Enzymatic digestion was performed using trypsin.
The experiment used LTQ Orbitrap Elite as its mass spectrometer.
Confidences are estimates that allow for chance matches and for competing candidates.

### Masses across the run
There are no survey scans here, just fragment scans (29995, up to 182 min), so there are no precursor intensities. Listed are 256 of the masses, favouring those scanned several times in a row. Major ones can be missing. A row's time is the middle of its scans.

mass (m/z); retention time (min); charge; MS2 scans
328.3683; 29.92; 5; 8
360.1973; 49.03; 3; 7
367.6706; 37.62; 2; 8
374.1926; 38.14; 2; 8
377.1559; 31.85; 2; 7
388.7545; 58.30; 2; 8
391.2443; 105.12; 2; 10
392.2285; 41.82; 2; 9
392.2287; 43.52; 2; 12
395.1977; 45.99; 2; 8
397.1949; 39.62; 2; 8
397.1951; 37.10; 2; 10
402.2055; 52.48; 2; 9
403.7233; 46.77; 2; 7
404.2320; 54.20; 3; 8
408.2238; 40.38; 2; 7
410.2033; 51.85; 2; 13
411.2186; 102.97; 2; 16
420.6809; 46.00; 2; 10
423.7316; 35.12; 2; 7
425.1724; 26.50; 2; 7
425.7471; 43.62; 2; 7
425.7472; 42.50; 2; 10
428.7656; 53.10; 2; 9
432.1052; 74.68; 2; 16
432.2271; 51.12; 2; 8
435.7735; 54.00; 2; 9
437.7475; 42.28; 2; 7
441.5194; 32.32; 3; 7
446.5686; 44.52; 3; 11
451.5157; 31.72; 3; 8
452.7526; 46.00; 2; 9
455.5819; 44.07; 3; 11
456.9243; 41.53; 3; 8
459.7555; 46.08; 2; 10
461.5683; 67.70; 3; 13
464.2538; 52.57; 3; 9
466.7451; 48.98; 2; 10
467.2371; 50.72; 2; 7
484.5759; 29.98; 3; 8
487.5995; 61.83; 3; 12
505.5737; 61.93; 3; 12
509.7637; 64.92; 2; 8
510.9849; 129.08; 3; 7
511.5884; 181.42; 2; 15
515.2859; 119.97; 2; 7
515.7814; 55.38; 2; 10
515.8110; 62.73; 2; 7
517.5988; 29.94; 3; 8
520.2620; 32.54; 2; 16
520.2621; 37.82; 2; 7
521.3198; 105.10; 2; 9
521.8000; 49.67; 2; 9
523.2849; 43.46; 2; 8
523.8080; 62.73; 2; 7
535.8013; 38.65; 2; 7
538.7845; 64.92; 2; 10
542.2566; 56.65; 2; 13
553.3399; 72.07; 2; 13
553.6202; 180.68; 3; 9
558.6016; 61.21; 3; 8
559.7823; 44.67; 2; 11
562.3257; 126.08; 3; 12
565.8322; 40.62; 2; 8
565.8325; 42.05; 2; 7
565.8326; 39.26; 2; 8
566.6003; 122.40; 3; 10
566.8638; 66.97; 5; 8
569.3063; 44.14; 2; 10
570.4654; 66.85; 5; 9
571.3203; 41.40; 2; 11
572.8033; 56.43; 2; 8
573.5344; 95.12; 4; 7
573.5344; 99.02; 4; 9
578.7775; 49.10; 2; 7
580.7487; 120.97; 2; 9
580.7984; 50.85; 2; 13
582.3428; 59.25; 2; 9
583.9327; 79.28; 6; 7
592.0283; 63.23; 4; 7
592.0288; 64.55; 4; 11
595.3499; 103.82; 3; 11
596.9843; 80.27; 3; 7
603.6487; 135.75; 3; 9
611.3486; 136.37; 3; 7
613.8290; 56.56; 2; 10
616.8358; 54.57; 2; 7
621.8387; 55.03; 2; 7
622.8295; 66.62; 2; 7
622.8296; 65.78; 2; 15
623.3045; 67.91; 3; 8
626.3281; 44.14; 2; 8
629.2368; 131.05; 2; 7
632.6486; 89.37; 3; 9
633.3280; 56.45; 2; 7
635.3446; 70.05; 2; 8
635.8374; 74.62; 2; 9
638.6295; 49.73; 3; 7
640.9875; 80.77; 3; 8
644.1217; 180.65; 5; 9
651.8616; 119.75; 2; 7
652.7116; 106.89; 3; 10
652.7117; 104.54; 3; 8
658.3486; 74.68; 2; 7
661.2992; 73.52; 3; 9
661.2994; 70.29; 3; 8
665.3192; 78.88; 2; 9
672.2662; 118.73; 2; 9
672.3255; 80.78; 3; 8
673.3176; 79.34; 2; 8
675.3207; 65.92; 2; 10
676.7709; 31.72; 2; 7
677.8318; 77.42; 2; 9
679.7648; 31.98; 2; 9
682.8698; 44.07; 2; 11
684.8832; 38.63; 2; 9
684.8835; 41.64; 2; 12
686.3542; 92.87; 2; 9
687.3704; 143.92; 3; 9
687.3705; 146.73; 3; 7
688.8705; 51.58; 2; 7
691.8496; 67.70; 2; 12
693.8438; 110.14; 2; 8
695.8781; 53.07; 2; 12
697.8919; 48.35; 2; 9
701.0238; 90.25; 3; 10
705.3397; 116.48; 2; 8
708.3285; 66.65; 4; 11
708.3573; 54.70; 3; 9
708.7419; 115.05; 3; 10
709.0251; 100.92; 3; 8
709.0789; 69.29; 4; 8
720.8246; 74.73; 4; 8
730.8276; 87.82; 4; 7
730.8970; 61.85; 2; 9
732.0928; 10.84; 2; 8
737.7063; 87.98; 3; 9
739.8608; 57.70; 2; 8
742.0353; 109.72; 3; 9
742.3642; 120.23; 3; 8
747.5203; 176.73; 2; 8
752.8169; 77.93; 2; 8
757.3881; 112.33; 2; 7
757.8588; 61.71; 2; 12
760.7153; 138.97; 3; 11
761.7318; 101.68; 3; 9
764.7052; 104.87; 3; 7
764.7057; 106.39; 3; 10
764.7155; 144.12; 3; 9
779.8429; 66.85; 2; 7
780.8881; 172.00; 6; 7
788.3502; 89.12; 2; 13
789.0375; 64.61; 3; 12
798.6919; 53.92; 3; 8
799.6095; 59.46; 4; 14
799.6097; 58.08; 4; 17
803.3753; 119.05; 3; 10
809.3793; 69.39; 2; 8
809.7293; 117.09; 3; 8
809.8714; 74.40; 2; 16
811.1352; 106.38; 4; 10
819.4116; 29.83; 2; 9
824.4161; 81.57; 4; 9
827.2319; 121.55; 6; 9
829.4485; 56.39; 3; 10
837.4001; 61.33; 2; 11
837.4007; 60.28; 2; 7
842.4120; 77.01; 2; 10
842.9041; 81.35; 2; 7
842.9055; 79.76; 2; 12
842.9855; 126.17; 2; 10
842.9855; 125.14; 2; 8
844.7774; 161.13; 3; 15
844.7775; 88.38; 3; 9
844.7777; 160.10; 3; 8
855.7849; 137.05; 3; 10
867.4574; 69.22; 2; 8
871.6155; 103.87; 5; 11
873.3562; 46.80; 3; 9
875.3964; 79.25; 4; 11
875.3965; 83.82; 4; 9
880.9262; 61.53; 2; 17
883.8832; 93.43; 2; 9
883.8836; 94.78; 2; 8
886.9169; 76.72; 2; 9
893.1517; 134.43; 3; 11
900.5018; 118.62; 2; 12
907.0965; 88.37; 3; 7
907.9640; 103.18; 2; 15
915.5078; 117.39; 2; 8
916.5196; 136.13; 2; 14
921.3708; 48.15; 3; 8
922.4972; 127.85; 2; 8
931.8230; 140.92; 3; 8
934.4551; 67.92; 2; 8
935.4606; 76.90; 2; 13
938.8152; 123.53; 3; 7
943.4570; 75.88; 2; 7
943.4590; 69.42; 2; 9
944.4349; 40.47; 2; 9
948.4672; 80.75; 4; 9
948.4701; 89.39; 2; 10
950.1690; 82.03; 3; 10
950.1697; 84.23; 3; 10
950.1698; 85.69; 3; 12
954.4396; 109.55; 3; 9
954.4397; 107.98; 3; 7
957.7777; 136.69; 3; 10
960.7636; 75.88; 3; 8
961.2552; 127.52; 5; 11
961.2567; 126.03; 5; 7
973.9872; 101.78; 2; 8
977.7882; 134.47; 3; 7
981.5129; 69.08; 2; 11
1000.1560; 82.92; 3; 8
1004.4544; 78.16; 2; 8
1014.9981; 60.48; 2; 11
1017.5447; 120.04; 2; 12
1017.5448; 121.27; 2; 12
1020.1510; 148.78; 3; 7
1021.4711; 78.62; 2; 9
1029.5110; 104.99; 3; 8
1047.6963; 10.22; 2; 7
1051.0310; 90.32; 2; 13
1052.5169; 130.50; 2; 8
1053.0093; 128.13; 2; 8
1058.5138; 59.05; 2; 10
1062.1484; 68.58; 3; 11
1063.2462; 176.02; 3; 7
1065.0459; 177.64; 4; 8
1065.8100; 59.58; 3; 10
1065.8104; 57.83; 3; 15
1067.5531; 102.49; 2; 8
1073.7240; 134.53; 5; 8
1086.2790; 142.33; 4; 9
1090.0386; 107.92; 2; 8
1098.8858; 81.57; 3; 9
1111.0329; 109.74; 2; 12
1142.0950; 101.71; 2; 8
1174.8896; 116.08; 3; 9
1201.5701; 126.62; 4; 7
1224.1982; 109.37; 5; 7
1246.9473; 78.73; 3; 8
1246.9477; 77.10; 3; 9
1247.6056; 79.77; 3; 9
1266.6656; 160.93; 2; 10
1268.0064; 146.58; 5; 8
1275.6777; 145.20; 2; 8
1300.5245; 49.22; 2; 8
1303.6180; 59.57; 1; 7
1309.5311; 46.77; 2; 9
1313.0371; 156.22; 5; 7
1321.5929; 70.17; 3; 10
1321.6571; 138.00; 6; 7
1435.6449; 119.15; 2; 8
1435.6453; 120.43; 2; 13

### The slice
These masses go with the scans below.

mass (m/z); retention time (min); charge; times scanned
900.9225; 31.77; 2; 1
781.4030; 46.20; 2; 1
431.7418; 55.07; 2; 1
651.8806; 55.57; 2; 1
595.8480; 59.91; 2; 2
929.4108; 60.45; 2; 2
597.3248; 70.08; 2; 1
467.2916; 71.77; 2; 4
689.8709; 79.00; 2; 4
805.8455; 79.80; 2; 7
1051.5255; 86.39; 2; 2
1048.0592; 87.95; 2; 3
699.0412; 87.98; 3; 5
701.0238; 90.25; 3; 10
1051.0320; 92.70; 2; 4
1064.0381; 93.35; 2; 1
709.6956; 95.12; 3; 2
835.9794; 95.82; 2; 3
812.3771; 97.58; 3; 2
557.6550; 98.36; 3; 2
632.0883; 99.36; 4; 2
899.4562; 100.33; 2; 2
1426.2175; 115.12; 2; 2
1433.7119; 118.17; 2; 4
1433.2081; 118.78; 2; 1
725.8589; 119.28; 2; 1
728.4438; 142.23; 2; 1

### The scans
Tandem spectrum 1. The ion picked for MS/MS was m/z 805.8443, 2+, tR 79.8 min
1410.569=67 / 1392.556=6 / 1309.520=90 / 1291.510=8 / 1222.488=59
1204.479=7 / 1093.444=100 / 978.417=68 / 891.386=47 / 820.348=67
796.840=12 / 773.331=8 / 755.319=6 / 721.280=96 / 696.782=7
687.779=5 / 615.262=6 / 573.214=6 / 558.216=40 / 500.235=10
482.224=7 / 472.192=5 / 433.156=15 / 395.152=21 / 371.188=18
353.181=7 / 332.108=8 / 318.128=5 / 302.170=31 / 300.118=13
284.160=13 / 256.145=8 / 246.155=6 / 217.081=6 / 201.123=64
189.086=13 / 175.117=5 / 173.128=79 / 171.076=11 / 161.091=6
Candidates: {"SLTSEDSAVYYC(mmts)AR": "99%"}
Ion assignments: internal-TS-CO (161.091); internal-TS-H2O (171.076); a2 (173.128); y1 (175.117); internal-TS (189.086); b2 (201.123); internal-SE (217.081); y2 (246.155); b3-H2O (284.160); internal-TSE-H2O (300.118); b3 (302.170); internal-TSE (318.128); internal-SED (332.108); b4-H2O (371.188); y3 (395.152); internal-TSED (433.156); b5-H2O (500.235); y4 (558.216); b6-H2O (615.262); y12-H2O++ (696.782); y5 (721.280); b8-H2O (773.331); precursor-H2O++ (796.840); y6 (820.348); y7 (891.386); y8 (978.417); y9 (1093.444); y10-H2O (1204.479); y10 (1222.488); y11-H2O (1291.510); y11 (1309.520); y12-H2O (1392.556); y12 (1410.569)

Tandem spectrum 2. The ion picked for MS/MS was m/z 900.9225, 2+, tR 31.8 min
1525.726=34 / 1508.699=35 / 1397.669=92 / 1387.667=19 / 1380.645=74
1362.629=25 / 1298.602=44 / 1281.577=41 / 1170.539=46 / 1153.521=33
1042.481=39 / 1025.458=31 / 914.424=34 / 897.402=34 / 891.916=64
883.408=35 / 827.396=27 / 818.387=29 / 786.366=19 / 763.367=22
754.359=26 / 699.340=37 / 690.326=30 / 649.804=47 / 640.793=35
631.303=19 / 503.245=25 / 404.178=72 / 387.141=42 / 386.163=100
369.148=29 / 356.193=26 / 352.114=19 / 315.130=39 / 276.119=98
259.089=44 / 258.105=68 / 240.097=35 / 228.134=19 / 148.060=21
Candidates: {"EQERREAELQQQQE": "90%"}
Ion assignments: y1 (148.060); b2-H2O (240.097); b2 (258.105); y2-NH3 (259.089); y2 (276.119); y3-H2O (386.163); y3 (404.178); b12-H2O++ (754.359); b12++ (763.367); b13-H2O++ (818.387); b13++ (827.396); precursor-H2O++ (891.916); b11-NH3 (1380.645); b11 (1397.669); b12-NH3 (1508.699); b12 (1525.726)

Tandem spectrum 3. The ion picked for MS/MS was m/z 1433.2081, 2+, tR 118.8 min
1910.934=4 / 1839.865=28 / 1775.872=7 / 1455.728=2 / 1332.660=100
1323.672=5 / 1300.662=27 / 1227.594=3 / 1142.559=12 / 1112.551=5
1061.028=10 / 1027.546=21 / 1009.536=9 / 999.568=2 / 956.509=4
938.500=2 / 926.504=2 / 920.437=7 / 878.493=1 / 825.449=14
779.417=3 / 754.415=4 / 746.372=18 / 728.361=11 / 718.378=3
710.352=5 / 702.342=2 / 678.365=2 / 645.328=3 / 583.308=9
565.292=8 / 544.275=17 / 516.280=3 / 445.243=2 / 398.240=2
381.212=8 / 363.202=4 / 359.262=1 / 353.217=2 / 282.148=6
Candidates: {"TTPPSVYPLAPGSAAQTNSM(ox)VTLGC(mmts)LVK": "90%"}
Ion assignments: b3-H2O (282.148); y3 (359.262); internal-PPSV (381.212); internal-YPLA (445.243); internal-PPSVY (544.275); b6 (583.308); y6 (678.365); a7 (718.378); b7-H2O (728.361); b7 (746.372); y7 (779.417); y8 (878.493); b9-H2O (938.500); b9 (956.509); b10-H2O (1009.536); b10 (1027.546); y10 (1112.551)

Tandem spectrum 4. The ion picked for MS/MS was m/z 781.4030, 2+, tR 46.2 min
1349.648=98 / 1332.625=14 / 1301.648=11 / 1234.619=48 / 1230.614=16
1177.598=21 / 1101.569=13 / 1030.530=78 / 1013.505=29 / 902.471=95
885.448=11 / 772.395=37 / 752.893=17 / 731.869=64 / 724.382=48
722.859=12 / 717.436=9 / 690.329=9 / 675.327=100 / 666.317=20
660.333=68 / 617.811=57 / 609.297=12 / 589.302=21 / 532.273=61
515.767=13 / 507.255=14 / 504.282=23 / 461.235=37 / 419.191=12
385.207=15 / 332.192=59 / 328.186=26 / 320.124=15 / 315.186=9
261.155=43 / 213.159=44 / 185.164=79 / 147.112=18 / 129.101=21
Candidates: no peptide assigned

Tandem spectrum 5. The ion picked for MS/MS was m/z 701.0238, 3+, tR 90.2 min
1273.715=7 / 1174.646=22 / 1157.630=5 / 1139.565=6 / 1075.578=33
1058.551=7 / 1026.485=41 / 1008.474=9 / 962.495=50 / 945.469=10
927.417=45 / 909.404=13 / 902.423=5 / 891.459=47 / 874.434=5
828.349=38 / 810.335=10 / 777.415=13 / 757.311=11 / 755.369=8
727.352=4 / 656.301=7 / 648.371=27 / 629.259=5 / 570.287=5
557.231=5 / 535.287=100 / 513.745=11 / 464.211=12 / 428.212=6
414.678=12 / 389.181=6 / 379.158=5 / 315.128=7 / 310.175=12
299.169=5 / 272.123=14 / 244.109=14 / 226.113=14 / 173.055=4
Candidates: {"DGVGDGQQAVVLANELPQYK": "99%"}
Ion assignments: b2 (173.055); b3 (272.123); internal-QAV (299.169); y2 (310.175); internal-ANE (315.128); internal-PQY (389.181); internal-LANE (428.212); y4 (535.287); b7 (629.259); y5 (648.371); b8 (757.311); y6 (777.415); b9-H2O (810.335); b9 (828.349); y7-NH3 (874.434); y7 (891.459); b10-H2O (909.404); b10 (927.417); y8-NH3 (945.469); y8 (962.495); b11-H2O (1008.474); b11 (1026.485); y9-NH3 (1058.551); y9 (1075.578); b12 (1139.565); y10-NH3 (1157.630); y10 (1174.646); y11 (1273.715)

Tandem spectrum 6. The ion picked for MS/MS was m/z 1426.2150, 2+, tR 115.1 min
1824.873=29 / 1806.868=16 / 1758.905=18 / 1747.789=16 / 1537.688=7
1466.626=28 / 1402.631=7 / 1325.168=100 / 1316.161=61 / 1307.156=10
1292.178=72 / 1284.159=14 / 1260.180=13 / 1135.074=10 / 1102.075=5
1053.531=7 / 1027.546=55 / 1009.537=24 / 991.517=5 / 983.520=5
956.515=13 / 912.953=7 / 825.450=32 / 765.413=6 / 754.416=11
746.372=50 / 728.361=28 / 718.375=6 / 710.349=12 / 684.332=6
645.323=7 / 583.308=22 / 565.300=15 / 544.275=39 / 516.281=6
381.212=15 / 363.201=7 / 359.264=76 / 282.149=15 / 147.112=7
Candidates: {"TTPPSVYPLAPGSAAQTNSMVTLGC(triox)LVK": "30%"}
Ion assignments: y1 (147.112); b3-H2O (282.149); y3 (359.264); internal-PPSV (381.212); internal-PPSVY (544.275); b6-H2O (565.300); b6 (583.308); a7 (718.375); b7-H2O (728.361); b7 (746.372); y18++ (912.953); b9 (956.515); b10-H2O (1009.537); b10 (1027.546); y21++ (1053.531); y22++ (1135.074); y26-H2O++ (1316.161); y26++ (1325.168); y18-H2O (1806.868); y18 (1824.873)

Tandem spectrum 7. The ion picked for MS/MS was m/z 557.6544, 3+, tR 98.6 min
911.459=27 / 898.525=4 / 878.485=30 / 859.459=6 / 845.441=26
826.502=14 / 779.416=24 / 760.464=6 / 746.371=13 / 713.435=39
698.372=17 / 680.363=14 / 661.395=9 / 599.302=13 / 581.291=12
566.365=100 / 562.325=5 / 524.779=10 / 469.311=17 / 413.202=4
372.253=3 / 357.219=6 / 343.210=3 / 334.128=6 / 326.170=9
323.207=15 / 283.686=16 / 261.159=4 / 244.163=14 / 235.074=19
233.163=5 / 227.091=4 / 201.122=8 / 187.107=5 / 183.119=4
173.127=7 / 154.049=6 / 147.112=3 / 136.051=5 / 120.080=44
Candidates: {"VPEVSSVFIFPPKPK": "98%"}
Ion assignments: imm F (120.080); y1 (147.112); internal-VS (187.107); internal-FI-CO (233.163); y2 (244.163); internal-FI (261.159); y5++ (283.686); internal-PPK (323.207); b3 (326.170); y6++ (357.219); internal-PEVS (413.202); y4 (469.311); y5 (566.365); b6-H2O (581.291); b6 (599.302); b7-H2O (680.363); b7 (698.372); y6 (713.435); b8 (845.441)

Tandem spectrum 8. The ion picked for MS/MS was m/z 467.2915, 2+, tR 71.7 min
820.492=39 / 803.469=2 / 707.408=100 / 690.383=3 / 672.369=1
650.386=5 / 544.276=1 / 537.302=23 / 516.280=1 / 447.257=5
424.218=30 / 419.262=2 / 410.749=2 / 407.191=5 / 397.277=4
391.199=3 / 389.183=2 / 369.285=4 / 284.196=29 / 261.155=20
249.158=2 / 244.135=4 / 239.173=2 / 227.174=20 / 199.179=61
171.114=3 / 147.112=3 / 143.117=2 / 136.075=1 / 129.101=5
Candidates: {"ILGIIYNK": "99%"}
Ion assignments: y1-H2O (129.101); imm Y (136.075); internal-LG-CO (143.117); y1 (147.112); internal-LG (171.114); a2 (199.179); b2 (227.174); y2 (261.155); b3 (284.196); a4 (369.285); internal-IYN (391.199); b4 (397.277); y3-NH3 (407.191); y7++ (410.749); y3 (424.218); internal-GIIY (447.257); y4 (537.302); y5 (650.386); y6-NH3 (690.383); y6 (707.408); y7-NH3 (803.469); y7 (820.492)

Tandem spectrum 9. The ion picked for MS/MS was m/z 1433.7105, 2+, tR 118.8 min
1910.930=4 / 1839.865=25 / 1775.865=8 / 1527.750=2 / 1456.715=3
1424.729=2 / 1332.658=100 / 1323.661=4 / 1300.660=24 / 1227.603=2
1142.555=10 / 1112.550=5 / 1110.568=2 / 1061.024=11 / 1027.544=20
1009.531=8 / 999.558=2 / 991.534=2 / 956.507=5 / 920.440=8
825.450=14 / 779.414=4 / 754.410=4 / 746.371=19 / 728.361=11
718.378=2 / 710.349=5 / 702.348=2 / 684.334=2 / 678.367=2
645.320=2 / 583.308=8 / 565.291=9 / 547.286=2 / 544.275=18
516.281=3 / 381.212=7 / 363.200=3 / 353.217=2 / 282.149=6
Compared with scan 3, the neutral mass is about 1.00 Da heavier. The peaks in common include that scan's b6, b7, b9, b10, y6, y7 and y10.
Candidates: {"TTPPSVYPLAPGSAAQTN(deam)SM(ox)VTLGC(mmts)LVK": "65%", "TTPPSVYPLAPGSAAQ(deam)TNSM(ox)VTLGC(mmts)LVK": "25%"}
Localization is not certain.
Ion assignments under the best match: internal-PPSV (381.212); internal-PPSVY (544.275); y5 (565.291); b6 (583.308); y6 (678.367); a7 (718.378); b7-H2O (728.361); b7 (746.371); y7 (779.414); y18++ (920.440); b9 (956.507); b10-H2O (1009.531); b10 (1027.544); y21++ (1061.024); y10 (1112.550); y22++ (1142.555); y26-CH4SO++ (1300.660); y26-H2O++ (1323.661); y26++ (1332.658); y18-CH4SO (1775.865); y18 (1839.865)

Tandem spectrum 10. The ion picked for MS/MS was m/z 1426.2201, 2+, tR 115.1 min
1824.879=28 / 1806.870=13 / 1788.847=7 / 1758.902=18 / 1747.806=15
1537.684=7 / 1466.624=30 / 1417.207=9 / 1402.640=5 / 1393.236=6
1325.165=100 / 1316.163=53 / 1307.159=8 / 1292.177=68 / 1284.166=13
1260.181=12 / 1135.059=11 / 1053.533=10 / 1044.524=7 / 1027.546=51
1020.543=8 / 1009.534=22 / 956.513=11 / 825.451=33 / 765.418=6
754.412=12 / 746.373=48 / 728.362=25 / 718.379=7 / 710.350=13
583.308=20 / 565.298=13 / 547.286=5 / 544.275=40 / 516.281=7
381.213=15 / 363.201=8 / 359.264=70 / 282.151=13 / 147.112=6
Candidates: {"TTPPSVYPLAPGSAAQTNSMVTLGC(mmts)LVK at M+2": "90%"}
Ion assignments: y1 (147.112); y3 (359.264); internal-PPSV (381.213); internal-PPSVY (544.275); b6-H2O (565.298); b6 (583.308); a7 (718.379); b7-H2O (728.362); b7 (746.373); b9 (956.513); y9 (1009.534); b10 (1027.546)

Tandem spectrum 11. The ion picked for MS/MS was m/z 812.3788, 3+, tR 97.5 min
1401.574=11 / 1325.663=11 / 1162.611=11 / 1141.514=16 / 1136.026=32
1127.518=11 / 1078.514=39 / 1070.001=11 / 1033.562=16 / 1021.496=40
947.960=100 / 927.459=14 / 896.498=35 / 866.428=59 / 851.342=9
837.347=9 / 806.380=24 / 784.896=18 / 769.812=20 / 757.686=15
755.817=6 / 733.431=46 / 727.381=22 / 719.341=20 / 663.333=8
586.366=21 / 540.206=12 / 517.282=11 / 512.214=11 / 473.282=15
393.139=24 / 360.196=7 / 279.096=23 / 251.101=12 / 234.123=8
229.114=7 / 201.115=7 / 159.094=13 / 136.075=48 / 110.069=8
Candidates: {"YDNFYYDKYEHYFIIQGR at M+1": "99%"}
Ion assignments: imm H (110.069); imm Y (136.075); a2 (251.101); b2 (279.096); y3 (360.196); b3 (393.139); y4 (473.282); a4 (512.214); y8++ (517.282); b4 (540.206); y5 (586.366); y10++ (663.333); y16+++ (719.341); y11++ (727.381); y6 (733.431); y17+++ (757.686); b11++ (769.812); y12++ (784.896); b12++ (851.342); y13++ (866.428); y7 (896.498); y14++ (947.960); y15++ (1021.496); y8 (1033.562); y16-NH3++ (1070.001); y16++ (1078.514); y17-NH3++ (1127.518); y17++ (1136.026); y9 (1162.611); y10 (1325.663); b10 (1401.574)

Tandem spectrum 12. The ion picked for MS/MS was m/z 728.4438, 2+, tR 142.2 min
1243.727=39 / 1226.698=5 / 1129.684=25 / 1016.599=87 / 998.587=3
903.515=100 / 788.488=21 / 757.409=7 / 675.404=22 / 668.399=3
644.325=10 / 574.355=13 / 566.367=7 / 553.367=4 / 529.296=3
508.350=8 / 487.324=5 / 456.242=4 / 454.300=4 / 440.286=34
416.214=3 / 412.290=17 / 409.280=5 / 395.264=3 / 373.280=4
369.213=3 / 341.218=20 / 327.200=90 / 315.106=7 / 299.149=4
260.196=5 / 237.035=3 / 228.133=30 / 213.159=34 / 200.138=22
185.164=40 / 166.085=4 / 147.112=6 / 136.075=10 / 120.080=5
Candidates: {"VLNLIDLTSNLIK": "99%"}
Ion assignments: y1 (147.112); a2 (185.164); internal-LN-CO (200.138); b2 (213.159); internal-LN (228.133); y2 (260.196); b3 (327.200); internal-LNL (341.218); y3 (373.280); a4 (412.290); internal-LTSN (416.214); b4 (440.286); internal-LNLI (454.300); internal-NLID (456.242); y4 (487.324); b5 (553.367); y5 (574.355); b6 (668.399); y6 (675.404); y7 (788.488); y8 (903.515); y9-H2O (998.587); y9 (1016.599); y10 (1129.684); y11-NH3 (1226.698); y11 (1243.727)

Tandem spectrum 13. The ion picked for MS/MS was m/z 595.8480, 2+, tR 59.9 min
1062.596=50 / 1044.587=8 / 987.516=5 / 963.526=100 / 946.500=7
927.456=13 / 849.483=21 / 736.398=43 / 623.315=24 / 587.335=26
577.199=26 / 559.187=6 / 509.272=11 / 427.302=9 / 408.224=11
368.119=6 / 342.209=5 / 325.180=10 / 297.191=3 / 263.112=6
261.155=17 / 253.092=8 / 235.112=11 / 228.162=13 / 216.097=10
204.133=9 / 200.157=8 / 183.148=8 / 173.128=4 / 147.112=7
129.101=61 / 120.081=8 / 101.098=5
Candidates: {"KVNILNTFGGK": "99%"}
Ion assignments: imm F (120.081); y1-H2O (129.101); y1 (147.112); y2 (204.133); internal-NT (216.097); y3 (261.155); y4 (408.224); y5 (509.272); precursor-NH3++ (587.335); y6 (623.315); y7 (736.398); y8 (849.483); y9-NH3 (946.500); y9 (963.526); b10 (1044.587); y10 (1062.596)

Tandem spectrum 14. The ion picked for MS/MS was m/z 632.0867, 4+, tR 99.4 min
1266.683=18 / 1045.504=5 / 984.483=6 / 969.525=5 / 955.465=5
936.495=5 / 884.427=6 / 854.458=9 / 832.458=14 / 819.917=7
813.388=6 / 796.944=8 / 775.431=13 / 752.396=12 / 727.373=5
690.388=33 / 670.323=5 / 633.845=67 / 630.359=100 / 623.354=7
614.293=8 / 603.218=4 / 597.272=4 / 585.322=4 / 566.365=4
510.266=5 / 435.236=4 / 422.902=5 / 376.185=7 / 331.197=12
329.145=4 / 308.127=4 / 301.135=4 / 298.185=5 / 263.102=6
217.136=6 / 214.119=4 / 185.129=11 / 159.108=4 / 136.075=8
Candidates: {"LMANTTIADGGVLPSIHPQLYPSK at M+2": "85%"}
Ion assignments: imm Y (136.075); internal-IA (185.129); internal-GGV (214.119); a2 (217.136); internal-DGGV (329.145); y3 (331.197); y11+++ (422.902); internal-PSIH (435.236); y10++ (585.322); b6-H2O (614.293); y11++ (633.845); y12++ (690.388); b7-H2O (727.373); y15++ (796.944); y7 (832.458); y16++ (854.458); y8 (969.525); b11 (1045.504); y11 (1266.683)

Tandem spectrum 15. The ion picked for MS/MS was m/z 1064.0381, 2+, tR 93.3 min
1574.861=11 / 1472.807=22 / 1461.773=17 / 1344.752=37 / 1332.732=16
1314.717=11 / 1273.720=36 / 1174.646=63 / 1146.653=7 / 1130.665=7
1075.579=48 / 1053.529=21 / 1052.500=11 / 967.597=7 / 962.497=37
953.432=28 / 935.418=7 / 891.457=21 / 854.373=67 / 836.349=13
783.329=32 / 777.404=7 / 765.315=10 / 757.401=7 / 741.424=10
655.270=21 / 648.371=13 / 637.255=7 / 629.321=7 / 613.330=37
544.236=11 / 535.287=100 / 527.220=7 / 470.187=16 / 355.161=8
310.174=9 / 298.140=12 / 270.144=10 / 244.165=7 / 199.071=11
Against scan 5, this peptide measures about 26.01 Da heavier. The peaks in common include that scan's y4, y5, y6, y7, y8, y9, y10 and y11. Moved by the same mass: scan 5's b2 to 199.071, b3 to 298.140, b7 to 655.270, b8 to 783.329, b9 to 854.373.
Candidates: {"(+26)-DGVGDGQQAVVLANELPQYK": "75%"}
Ion assignments: b2 (199.071); a3 (270.144); b3 (298.140); y2 (310.174); b4 (355.161); b5 (470.187); y4 (535.287); b7-H2O (637.255); y5 (648.371); b7 (655.270); b8-H2O (765.315); y6 (777.404); b8 (783.329); b9-H2O (836.349); b9 (854.373); y7 (891.457); b10-H2O (935.418); b10 (953.432); y8 (962.497); b11 (1052.500); y9 (1075.579); y10 (1174.646); y11 (1273.720); y12 (1344.752); y13 (1472.807)

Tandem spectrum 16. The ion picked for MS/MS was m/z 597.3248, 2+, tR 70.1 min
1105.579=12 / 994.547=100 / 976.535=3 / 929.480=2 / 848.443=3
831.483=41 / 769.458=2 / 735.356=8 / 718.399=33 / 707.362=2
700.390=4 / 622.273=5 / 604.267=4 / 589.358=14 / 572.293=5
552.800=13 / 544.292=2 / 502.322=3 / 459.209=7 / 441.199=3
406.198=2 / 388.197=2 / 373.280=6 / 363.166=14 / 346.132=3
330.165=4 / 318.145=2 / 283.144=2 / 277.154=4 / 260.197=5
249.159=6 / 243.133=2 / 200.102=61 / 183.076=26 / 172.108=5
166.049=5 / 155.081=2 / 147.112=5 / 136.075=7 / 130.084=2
Candidates: {"AQYLESELIK": "99%"}
Ion assignments: y1-NH3 (130.084); imm Y (136.075); y1 (147.112); a2 (172.108); b2-NH3 (183.076); b2 (200.102); internal-LE (243.133); internal-YL-CO (249.159); y2 (260.197); internal-YL (277.154); internal-LES (330.165); b3 (363.166); y3 (373.280); internal-YLE (406.198); internal-LESE (459.209); y4 (502.322); y9-H2O++ (552.800); y5 (589.358); y6-H2O (700.390); y6 (718.399); y7 (831.483); y8-H2O (976.535); y8 (994.547); y9-NH3 (1105.579)

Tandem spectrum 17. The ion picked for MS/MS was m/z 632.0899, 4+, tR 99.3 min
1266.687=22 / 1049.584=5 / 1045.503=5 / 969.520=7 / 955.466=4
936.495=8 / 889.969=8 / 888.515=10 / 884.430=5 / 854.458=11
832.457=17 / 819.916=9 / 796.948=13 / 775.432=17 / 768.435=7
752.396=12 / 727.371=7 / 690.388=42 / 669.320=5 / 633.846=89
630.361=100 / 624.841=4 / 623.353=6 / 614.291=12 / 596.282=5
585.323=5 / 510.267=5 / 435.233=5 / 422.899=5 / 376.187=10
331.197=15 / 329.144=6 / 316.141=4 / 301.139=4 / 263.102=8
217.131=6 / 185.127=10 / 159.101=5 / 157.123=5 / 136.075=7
Candidates: {"LMANTTIADGGVLPSIHPQLYPSK at M+2": "90%"}
Ion assignments: imm Y (136.075); internal-IA (185.127); internal-DGGV (329.144); y3 (331.197); y11+++ (422.899); internal-PSIH (435.233); y10++ (585.323); b6-H2O (614.291); y11-H2O++ (624.841); y11++ (633.846); y12++ (690.388); b7-H2O (727.371); y14++ (768.435); y15++ (796.948); y7 (832.457); y16++ (854.458); y17++ (889.969); y8 (969.520); b11 (1045.503); y11 (1266.687)

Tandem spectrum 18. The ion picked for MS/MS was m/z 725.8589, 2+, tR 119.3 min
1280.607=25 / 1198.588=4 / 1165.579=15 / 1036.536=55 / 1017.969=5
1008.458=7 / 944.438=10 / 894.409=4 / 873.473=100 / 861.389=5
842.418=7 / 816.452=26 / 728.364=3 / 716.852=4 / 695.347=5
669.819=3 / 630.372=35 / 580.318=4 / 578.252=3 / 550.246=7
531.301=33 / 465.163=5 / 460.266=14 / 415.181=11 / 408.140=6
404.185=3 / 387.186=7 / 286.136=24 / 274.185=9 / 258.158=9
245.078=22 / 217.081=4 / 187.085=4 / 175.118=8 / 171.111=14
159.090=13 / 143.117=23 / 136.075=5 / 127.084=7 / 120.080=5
Candidates: {"GLDEYGWVAWVR": "99%"}
Ion assignments: imm Y (136.075); a2 (143.117); imm W (159.090); b2 (171.111); y1 (175.118); internal-DE-CO (217.081); internal-DE (245.078); y2 (274.185); b3 (286.136); a4 (387.186); internal-DEY (408.140); b4 (415.181); y3 (460.266); internal-DEYG (465.163); y4 (531.301); a5 (550.246); b5 (578.252); y5 (630.372); precursor-H2O++ (716.852); y6 (816.452); y7 (873.473); y8 (1036.536); y9 (1165.579); y10 (1280.607)

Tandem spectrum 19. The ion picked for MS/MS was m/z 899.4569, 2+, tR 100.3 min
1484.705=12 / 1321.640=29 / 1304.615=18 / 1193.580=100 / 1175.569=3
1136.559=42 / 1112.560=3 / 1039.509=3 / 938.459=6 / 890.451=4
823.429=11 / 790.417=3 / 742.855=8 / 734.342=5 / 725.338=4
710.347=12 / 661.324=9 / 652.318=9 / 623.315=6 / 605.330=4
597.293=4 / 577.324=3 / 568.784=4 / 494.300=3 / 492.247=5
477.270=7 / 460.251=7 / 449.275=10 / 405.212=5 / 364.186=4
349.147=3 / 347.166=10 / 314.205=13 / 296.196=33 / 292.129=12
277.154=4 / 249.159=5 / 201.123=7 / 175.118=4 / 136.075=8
Candidates: no confident match

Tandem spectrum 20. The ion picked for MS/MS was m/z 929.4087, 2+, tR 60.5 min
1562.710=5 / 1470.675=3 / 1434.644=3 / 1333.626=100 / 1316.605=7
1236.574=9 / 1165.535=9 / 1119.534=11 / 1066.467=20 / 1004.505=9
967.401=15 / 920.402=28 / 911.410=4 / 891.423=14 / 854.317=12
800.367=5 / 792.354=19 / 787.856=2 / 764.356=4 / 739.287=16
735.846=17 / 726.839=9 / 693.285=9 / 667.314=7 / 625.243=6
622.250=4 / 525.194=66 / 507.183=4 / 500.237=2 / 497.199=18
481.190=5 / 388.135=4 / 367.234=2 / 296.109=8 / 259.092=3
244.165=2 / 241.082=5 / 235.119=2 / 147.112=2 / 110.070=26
Candidates: {"(ac)-SEEHPAVVIDNGSGQC(mmts)K": "99%"}
Ion assignments: imm H (110.070); y1 (147.112); internal-HP (235.119); b2-H2O (241.082); b2 (259.092); y2 (296.109); internal-PAVV (367.234); b3 (388.135); y4 (481.190); a4 (497.199); b4-H2O (507.183); b4 (525.194); b5 (622.250); y6 (625.243); y13++ (667.314); b6 (693.285); y14-H2O++ (726.839); y14++ (735.846); y7 (739.287); a7 (764.356); b7 (792.354); y15++ (800.367); y8 (854.317); b8 (891.423); precursor-H2O++ (920.402); y9 (967.401); b9 (1004.505); y10 (1066.467); b10 (1119.534); y11 (1165.535); y12 (1236.574); y13-NH3 (1316.605); y13 (1333.626); b14 (1434.644); y14 (1470.675); b15 (1562.710)

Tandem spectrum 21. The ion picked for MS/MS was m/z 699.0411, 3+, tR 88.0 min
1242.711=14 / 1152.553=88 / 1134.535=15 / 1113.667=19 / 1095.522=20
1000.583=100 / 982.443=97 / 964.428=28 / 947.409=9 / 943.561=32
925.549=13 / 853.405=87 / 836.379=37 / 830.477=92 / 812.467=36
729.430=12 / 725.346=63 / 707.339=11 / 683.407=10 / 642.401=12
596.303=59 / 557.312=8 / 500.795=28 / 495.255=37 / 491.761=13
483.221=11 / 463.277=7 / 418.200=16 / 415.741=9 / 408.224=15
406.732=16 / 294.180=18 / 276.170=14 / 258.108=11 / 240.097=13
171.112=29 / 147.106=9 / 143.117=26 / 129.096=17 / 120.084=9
Candidates: {"VAFKPVSTIGLEQETSNFK": "99%"}
Ion assignments: a2 (143.117); b2 (171.112); internal-EQ-H2O (240.097); internal-EQ (258.108); y2-H2O (276.170); y2 (294.180); b8-H2O++ (406.732); y3 (408.224); b8++ (415.741); y7-H2O++ (418.200); b9-H2O++ (463.277); y4 (495.255); b10++ (500.795); y5 (596.303); b6 (642.401); y6-H2O (707.339); y6 (725.346); b7 (729.430); b8-H2O (812.467); b8 (830.477); y7-NH3 (836.379); y7 (853.405); b9-H2O (925.549); b9 (943.561); y8-H2O (964.428); y8 (982.443); b10 (1000.583); y9 (1095.522); b11 (1113.667); y10-H2O (1134.535); y10 (1152.553); b12 (1242.711)

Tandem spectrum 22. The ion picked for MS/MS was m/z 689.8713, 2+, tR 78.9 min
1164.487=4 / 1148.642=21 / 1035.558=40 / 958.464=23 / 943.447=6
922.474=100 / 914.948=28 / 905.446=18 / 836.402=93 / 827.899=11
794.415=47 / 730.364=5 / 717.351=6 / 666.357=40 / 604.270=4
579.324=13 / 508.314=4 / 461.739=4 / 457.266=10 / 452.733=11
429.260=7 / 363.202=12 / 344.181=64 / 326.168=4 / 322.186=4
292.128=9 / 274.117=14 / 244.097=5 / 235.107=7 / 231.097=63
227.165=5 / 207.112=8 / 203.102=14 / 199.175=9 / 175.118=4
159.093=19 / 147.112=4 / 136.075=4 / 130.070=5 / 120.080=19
Candidates: {"TELIQQSGSLFR": "99%"}
Ion assignments: imm F (120.080); y1 (175.118); a2 (203.102); b2 (231.097); y2 (322.186); b3-H2O (326.168); b3 (344.181); y8-H2O++ (452.733); b4 (457.266); y8++ (461.739); y5 (579.324); y6 (666.357); y7 (794.415); y8-NH3 (905.446); y8 (922.474); y9 (1035.558); y10 (1148.642)

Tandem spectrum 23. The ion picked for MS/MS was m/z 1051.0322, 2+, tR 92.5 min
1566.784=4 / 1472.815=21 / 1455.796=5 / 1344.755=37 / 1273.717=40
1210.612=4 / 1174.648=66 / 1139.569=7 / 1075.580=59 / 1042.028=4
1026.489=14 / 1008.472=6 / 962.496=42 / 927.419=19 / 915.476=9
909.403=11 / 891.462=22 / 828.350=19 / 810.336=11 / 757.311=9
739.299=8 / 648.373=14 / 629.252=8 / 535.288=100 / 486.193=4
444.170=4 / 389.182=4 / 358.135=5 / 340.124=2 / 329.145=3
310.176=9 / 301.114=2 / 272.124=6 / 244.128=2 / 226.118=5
Same neutral mass as scan 5, in a different charge state, but 2 min later. The peaks in common include scan 5's y2, y4, y5, y7, y8, y9, y10 and y11.
Candidates: {"DGVGDGQQAVVLANELPQYK": "99%"}
Ion assignments: internal-PQ (226.118); a3 (244.128); b3 (272.124); internal-DGQ (301.114); y2 (310.176); b4 (329.145); internal-GDGQ (358.135); internal-PQY (389.182); b5 (444.170); y4 (535.288); b7 (629.252); y5 (648.373); b8-H2O (739.299); b8 (757.311); b9-H2O (810.336); b9 (828.350); y7 (891.462); b10-H2O (909.403); y17++ (915.476); b10 (927.419); y8 (962.496); b11-H2O (1008.472); b11 (1026.489); precursor-H2O++ (1042.028); y9 (1075.580); b12 (1139.569); y10 (1174.648); b13 (1210.612); y11 (1273.717); y12 (1344.755); y13-NH3 (1455.796); y13 (1472.815); b16 (1566.784)

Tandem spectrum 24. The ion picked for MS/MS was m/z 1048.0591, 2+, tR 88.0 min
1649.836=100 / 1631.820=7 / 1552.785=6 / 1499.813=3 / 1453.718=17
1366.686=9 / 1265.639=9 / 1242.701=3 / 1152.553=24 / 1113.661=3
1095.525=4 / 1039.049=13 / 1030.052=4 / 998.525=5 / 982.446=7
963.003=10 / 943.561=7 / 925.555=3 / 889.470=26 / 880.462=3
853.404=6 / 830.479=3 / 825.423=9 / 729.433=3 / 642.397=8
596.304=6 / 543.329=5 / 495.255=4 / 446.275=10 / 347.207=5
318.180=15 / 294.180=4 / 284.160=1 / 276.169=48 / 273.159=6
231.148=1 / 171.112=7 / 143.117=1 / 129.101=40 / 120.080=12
The same neutral mass as scan 21, in a different charge state and at about the same time. Recurring here: scan 21's b12, y2, y4, y5, y7, y8, y9 and y10.
Candidates: {"VAFKPVSTIGLEQETSNFK": "99%"}
Ion assignments: imm F (120.080); y1-H2O (129.101); a2 (143.117); b2 (171.112); y2-H2O (276.169); internal-PVS (284.160); y2 (294.180); b3 (318.180); internal-AFK (347.207); b4 (446.275); y4 (495.255); b5 (543.329); y5 (596.304); b6 (642.397); b7 (729.433); y15++ (825.423); b8 (830.479); y7 (853.404); y16-H2O++ (880.462); y16++ (889.470); b9-H2O (925.555); b9 (943.561); y17++ (963.003); y8 (982.446); y18++ (998.525); precursor-H2O++ (1039.049); y9 (1095.525); b11 (1113.661); y10 (1152.553); b12 (1242.701); y11 (1265.639); y12 (1366.686); y13 (1453.718); b14 (1499.813); y14 (1552.785); y15-H2O (1631.820); y15 (1649.836)

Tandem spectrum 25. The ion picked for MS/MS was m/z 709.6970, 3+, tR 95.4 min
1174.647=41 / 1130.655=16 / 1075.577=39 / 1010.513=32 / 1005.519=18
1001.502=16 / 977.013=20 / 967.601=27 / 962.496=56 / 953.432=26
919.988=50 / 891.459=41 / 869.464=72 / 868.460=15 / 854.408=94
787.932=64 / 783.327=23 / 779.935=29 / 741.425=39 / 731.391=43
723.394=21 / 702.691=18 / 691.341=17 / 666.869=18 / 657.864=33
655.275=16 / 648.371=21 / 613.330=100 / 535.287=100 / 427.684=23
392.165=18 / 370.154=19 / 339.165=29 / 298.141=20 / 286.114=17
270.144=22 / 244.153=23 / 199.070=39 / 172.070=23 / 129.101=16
Against scan 23, the neutral mass is about 26.02 Da heavier. Shared peaks include scan 23's y4, y5, y7, y8, y9 and y10. Moved by the same mass: that scan's b3 to 298.141, b8 to 783.327, b10 to 953.432.
Candidates: {"(+26)-DGVGDGQQAVVLANELPQYK": "75%"}
Ion assignments: y1-H2O (129.101); b2 (199.070); a3 (270.144); b3 (298.141); y4 (535.287); y5 (648.371); b8 (783.327); y7 (891.459); b10 (953.432); y8 (962.496); y9 (1075.577); y10 (1174.647)

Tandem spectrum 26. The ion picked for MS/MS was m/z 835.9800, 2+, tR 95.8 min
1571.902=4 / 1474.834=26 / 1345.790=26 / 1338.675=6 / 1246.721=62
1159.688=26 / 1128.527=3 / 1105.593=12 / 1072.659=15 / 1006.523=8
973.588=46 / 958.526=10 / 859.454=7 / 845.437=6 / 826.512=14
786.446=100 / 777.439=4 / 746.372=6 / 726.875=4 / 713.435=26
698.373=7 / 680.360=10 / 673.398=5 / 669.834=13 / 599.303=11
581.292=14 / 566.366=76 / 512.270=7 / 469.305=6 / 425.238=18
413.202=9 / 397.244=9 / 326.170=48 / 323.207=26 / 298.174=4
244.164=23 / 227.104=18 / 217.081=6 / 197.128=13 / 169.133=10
Same neutral mass as scan 7, in a different charge state, but 3 min earlier. Recurring here: that scan's b3, b6, b7, b8, y2, y5 and y6.
Candidates: {"VPEVSSVFIFPPKPK": "99%"}
Ion assignments: a2 (169.133); b2 (197.128); internal-PE (227.104); y2 (244.164); a3 (298.174); internal-PPK (323.207); b3 (326.170); a4 (397.244); internal-PEVS (413.202); b4 (425.238); b5 (512.270); y5 (566.366); b6-H2O (581.292); b6 (599.303); y12++ (673.398); b7-H2O (680.360); b7 (698.373); y6 (713.435); y14-H2O++ (777.439); y14++ (786.446); y7 (826.512); b8 (845.437); b9 (958.526); y8 (973.588); y9 (1072.659); b10 (1105.593); y10 (1159.688); y11 (1246.721); y12 (1345.790); y13 (1474.834); y14 (1571.902)

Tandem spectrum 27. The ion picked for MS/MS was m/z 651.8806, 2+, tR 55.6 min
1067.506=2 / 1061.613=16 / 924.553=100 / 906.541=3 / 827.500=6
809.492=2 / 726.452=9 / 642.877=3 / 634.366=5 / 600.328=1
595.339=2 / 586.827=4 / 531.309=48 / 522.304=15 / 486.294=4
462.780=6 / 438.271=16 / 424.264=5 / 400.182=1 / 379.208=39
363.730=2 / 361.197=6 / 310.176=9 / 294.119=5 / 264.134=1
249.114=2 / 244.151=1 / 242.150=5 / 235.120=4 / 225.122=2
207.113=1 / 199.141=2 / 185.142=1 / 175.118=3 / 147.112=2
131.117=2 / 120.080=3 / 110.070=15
Candidates: {"LQHPTPVLLER": "99%"}
Ion assignments: imm H (110.070); y1 (175.118); b2-NH3 (225.122); internal-HP (235.120); b2 (242.150); b3-H2O (361.197); y6++ (363.730); b3 (379.208); y8++ (462.780); y9-H2O++ (522.304); y9++ (531.309); y10-NH3++ (586.827); y10++ (595.339); precursor-H2O++ (642.877); y6 (726.452); y7-H2O (809.492); y7 (827.500); y8-H2O (906.541); y8 (924.553); y9 (1061.613)

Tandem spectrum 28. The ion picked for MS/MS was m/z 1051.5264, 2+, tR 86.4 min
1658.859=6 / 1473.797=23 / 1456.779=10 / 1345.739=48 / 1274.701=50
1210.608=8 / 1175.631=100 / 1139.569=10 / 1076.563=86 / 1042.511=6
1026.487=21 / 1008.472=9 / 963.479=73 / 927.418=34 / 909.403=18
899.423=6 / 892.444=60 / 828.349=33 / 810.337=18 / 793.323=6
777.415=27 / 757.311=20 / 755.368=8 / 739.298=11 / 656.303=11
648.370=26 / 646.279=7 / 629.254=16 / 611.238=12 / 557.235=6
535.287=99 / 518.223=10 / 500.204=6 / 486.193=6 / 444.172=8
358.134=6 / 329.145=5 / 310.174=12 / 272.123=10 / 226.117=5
Compared with scan 23, the neutral mass is about 0.99 Da heavier. Shared peaks include scan 23's b9, b10, b11, b12, b13, y2, y4 and y5. Shifted by that mass: that scan's y7 to 892.444, y8 to 963.479, y9 to 1076.563, y10 to 1175.631, y11 to 1274.701.
Candidates: {"DGVGDGQQAVVLAN(deam)ELPQYK": "99%"}
Ion assignments: internal-PQ (226.117); b3 (272.123); y2 (310.174); b4 (329.145); internal-GDGQ (358.134); b5 (444.172); y4 (535.287); b7-H2O (611.238); b7 (629.254); y5 (648.370); b8-H2O (739.298); b8 (757.311); y6 (777.415); b9-H2O (810.337); b9 (828.349); y7 (892.444); a10 (899.423); b10-H2O (909.403); b10 (927.418); y8 (963.479); b11-H2O (1008.472); b11 (1026.487); precursor-H2O++ (1042.511); y9 (1076.563); b12 (1139.569); y10 (1175.631); b13 (1210.608); y11 (1274.701); y12 (1345.739); y13-NH3 (1456.779); y13 (1473.797)

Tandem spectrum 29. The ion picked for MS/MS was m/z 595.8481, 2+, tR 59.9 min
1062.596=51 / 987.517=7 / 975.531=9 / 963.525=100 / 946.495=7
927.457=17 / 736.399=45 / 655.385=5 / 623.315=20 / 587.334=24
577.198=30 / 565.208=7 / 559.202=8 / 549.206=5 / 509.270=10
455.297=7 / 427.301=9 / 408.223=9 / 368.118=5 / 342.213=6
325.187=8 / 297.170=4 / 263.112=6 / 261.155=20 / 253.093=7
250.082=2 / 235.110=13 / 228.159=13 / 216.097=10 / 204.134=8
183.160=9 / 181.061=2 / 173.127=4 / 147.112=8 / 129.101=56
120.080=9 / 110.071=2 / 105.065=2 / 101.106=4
The same precursor as scan 13 and at about the same time. Shared peaks include scan 13's y2, y3, y4, y5, y6, y7, y9 and y10.
Candidates: {"KVNILNTFGGK": "99%"}
Ion assignments: a1 (101.106); imm F (120.080); y1-H2O (129.101); y1 (147.112); y2 (204.134); internal-NT (216.097); y3 (261.155); b3-NH3 (325.187); b3 (342.213); y4 (408.223); a4 (427.301); b4 (455.297); y5 (509.270); precursor-NH3++ (587.334); y6 (623.315); y7 (736.399); y9-NH3 (946.495); y9 (963.525); y10 (1062.596)

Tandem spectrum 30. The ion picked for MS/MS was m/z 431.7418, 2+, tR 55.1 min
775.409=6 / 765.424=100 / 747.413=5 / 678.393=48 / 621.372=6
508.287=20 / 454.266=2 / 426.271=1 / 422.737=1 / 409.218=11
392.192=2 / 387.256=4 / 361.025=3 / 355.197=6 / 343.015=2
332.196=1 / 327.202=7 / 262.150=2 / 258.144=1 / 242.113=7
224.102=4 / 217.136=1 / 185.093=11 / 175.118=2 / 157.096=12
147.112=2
Candidates: {"PSGLVFSR": "99%"}
Ion assignments: a2 (157.096); y1 (175.118); b2 (185.093); b3-H2O (224.102); b3 (242.113); internal-SGL (258.144); y2 (262.150); a4 (327.202); b4 (355.197); y3-NH3 (392.192); y3 (409.218); precursor-H2O++ (422.737); a5 (426.271); b5 (454.266); y4 (508.287); y5 (621.372); y6 (678.393); y7-H2O (747.413); y7 (765.424)

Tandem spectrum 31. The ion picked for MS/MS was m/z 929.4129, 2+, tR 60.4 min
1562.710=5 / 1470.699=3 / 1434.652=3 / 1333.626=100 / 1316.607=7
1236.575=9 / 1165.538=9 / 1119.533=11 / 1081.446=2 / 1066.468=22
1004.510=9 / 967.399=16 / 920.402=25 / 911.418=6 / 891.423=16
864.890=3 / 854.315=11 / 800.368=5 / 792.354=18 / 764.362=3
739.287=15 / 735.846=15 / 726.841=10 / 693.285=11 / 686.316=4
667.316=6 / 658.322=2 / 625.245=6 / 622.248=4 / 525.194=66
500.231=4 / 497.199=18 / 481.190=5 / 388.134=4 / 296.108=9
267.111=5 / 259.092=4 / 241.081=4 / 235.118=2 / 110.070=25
Same precursor as scan 20 and at about the same time. The peaks in common include scan 20's y9, y10, y11, y12, y13, y13++, y14++ and y15++.
Candidates: {"(ac)-SEEHPAVVIDNGSGQC(mmts)K": "99%"}
Ion assignments: imm H (110.070); internal-HP (235.118); b2-H2O (241.081); b2 (259.092); internal-EH (267.111); y2 (296.108); b3 (388.134); y4 (481.190); a4 (497.199); b4 (525.194); b5 (622.248); y6 (625.245); y13++ (667.316); b6 (693.285); y14-H2O++ (726.841); y14++ (735.846); y7 (739.287); a7 (764.362); b7 (792.354); y15++ (800.368); y8 (854.315); y16++ (864.890); b8 (891.423); precursor-H2O++ (920.402); y9 (967.399); b9 (1004.510); y10 (1066.468); b10 (1119.533); y11 (1165.538); y12 (1236.575); y13-NH3 (1316.607); y13 (1333.626); b14 (1434.652); b15 (1562.710)

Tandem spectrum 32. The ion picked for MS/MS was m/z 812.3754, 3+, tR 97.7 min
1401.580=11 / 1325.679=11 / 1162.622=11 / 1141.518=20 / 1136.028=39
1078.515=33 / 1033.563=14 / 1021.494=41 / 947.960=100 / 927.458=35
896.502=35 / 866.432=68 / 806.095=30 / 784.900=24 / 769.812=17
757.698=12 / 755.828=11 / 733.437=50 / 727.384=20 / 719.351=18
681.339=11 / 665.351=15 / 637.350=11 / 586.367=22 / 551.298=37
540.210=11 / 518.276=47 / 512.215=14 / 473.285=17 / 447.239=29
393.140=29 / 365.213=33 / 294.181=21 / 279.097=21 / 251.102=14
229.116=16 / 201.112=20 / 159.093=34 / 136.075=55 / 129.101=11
Candidates: {"YDNFYYDKYEHYFIIQGR at M+1": "99%"}
Ion assignments: imm Y (136.075); a2 (251.102); b2 (279.097); b3 (393.140); y4 (473.285); a4 (512.215); b4 (540.210); y5 (586.367); y16+++ (719.351); y11++ (727.384); y6 (733.437); b11++ (769.812); y12++ (784.900); y13++ (866.432); y7 (896.502); y14++ (947.960); y15++ (1021.494); y8 (1033.563); y16++ (1078.515); y17++ (1136.028); y10 (1325.679); b10 (1401.580)

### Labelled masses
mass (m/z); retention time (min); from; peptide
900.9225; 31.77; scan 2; EQERREAELQQQQE
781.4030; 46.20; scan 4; unassigned
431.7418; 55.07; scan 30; PSGLVFSR
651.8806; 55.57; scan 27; LQHPTPVLLER
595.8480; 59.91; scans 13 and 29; KVNILNTFGGK
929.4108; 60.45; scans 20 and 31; (ac)-SEEHPAVVIDNGSGQC(mmts)K
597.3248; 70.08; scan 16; AQYLESELIK
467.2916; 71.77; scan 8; ILGIIYNK
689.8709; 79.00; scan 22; TELIQQSGSLFR
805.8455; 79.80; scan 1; SLTSEDSAVYYC(mmts)AR
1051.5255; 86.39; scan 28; DGVGDGQQAVVLAN(deam)ELPQYK
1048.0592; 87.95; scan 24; VAFKPVSTIGLEQETSNFK
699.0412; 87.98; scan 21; VAFKPVSTIGLEQETSNFK
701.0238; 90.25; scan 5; DGVGDGQQAVVLANELPQYK
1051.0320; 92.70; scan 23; DGVGDGQQAVVLANELPQYK
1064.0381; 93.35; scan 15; (+26)-DGVGDGQQAVVLANELPQYK (uncertain)
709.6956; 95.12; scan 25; (+26)-DGVGDGQQAVVLANELPQYK (uncertain)
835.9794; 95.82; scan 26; VPEVSSVFIFPPKPK
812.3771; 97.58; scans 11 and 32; YDNFYYDKYEHYFIIQGR at M+1
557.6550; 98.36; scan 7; VPEVSSVFIFPPKPK
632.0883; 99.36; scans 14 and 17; LMANTTIADGGVLPSIHPQLYPSK at M+2
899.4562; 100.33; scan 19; unassigned
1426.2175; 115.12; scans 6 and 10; TTPPSVYPLAPGSAAQTNSMVTLGC(mmts)LVK at M+2
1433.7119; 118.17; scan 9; TTPPSVYPLAPGSAAQTN(deam)SM(ox)VTLGC(mmts)LVK (site uncertain)
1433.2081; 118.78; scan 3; TTPPSVYPLAPGSAAQTNSM(ox)VTLGC(mmts)LVK
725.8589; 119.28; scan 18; GLDEYGWVAWVR
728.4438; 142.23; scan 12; VLNLIDLTSNLIK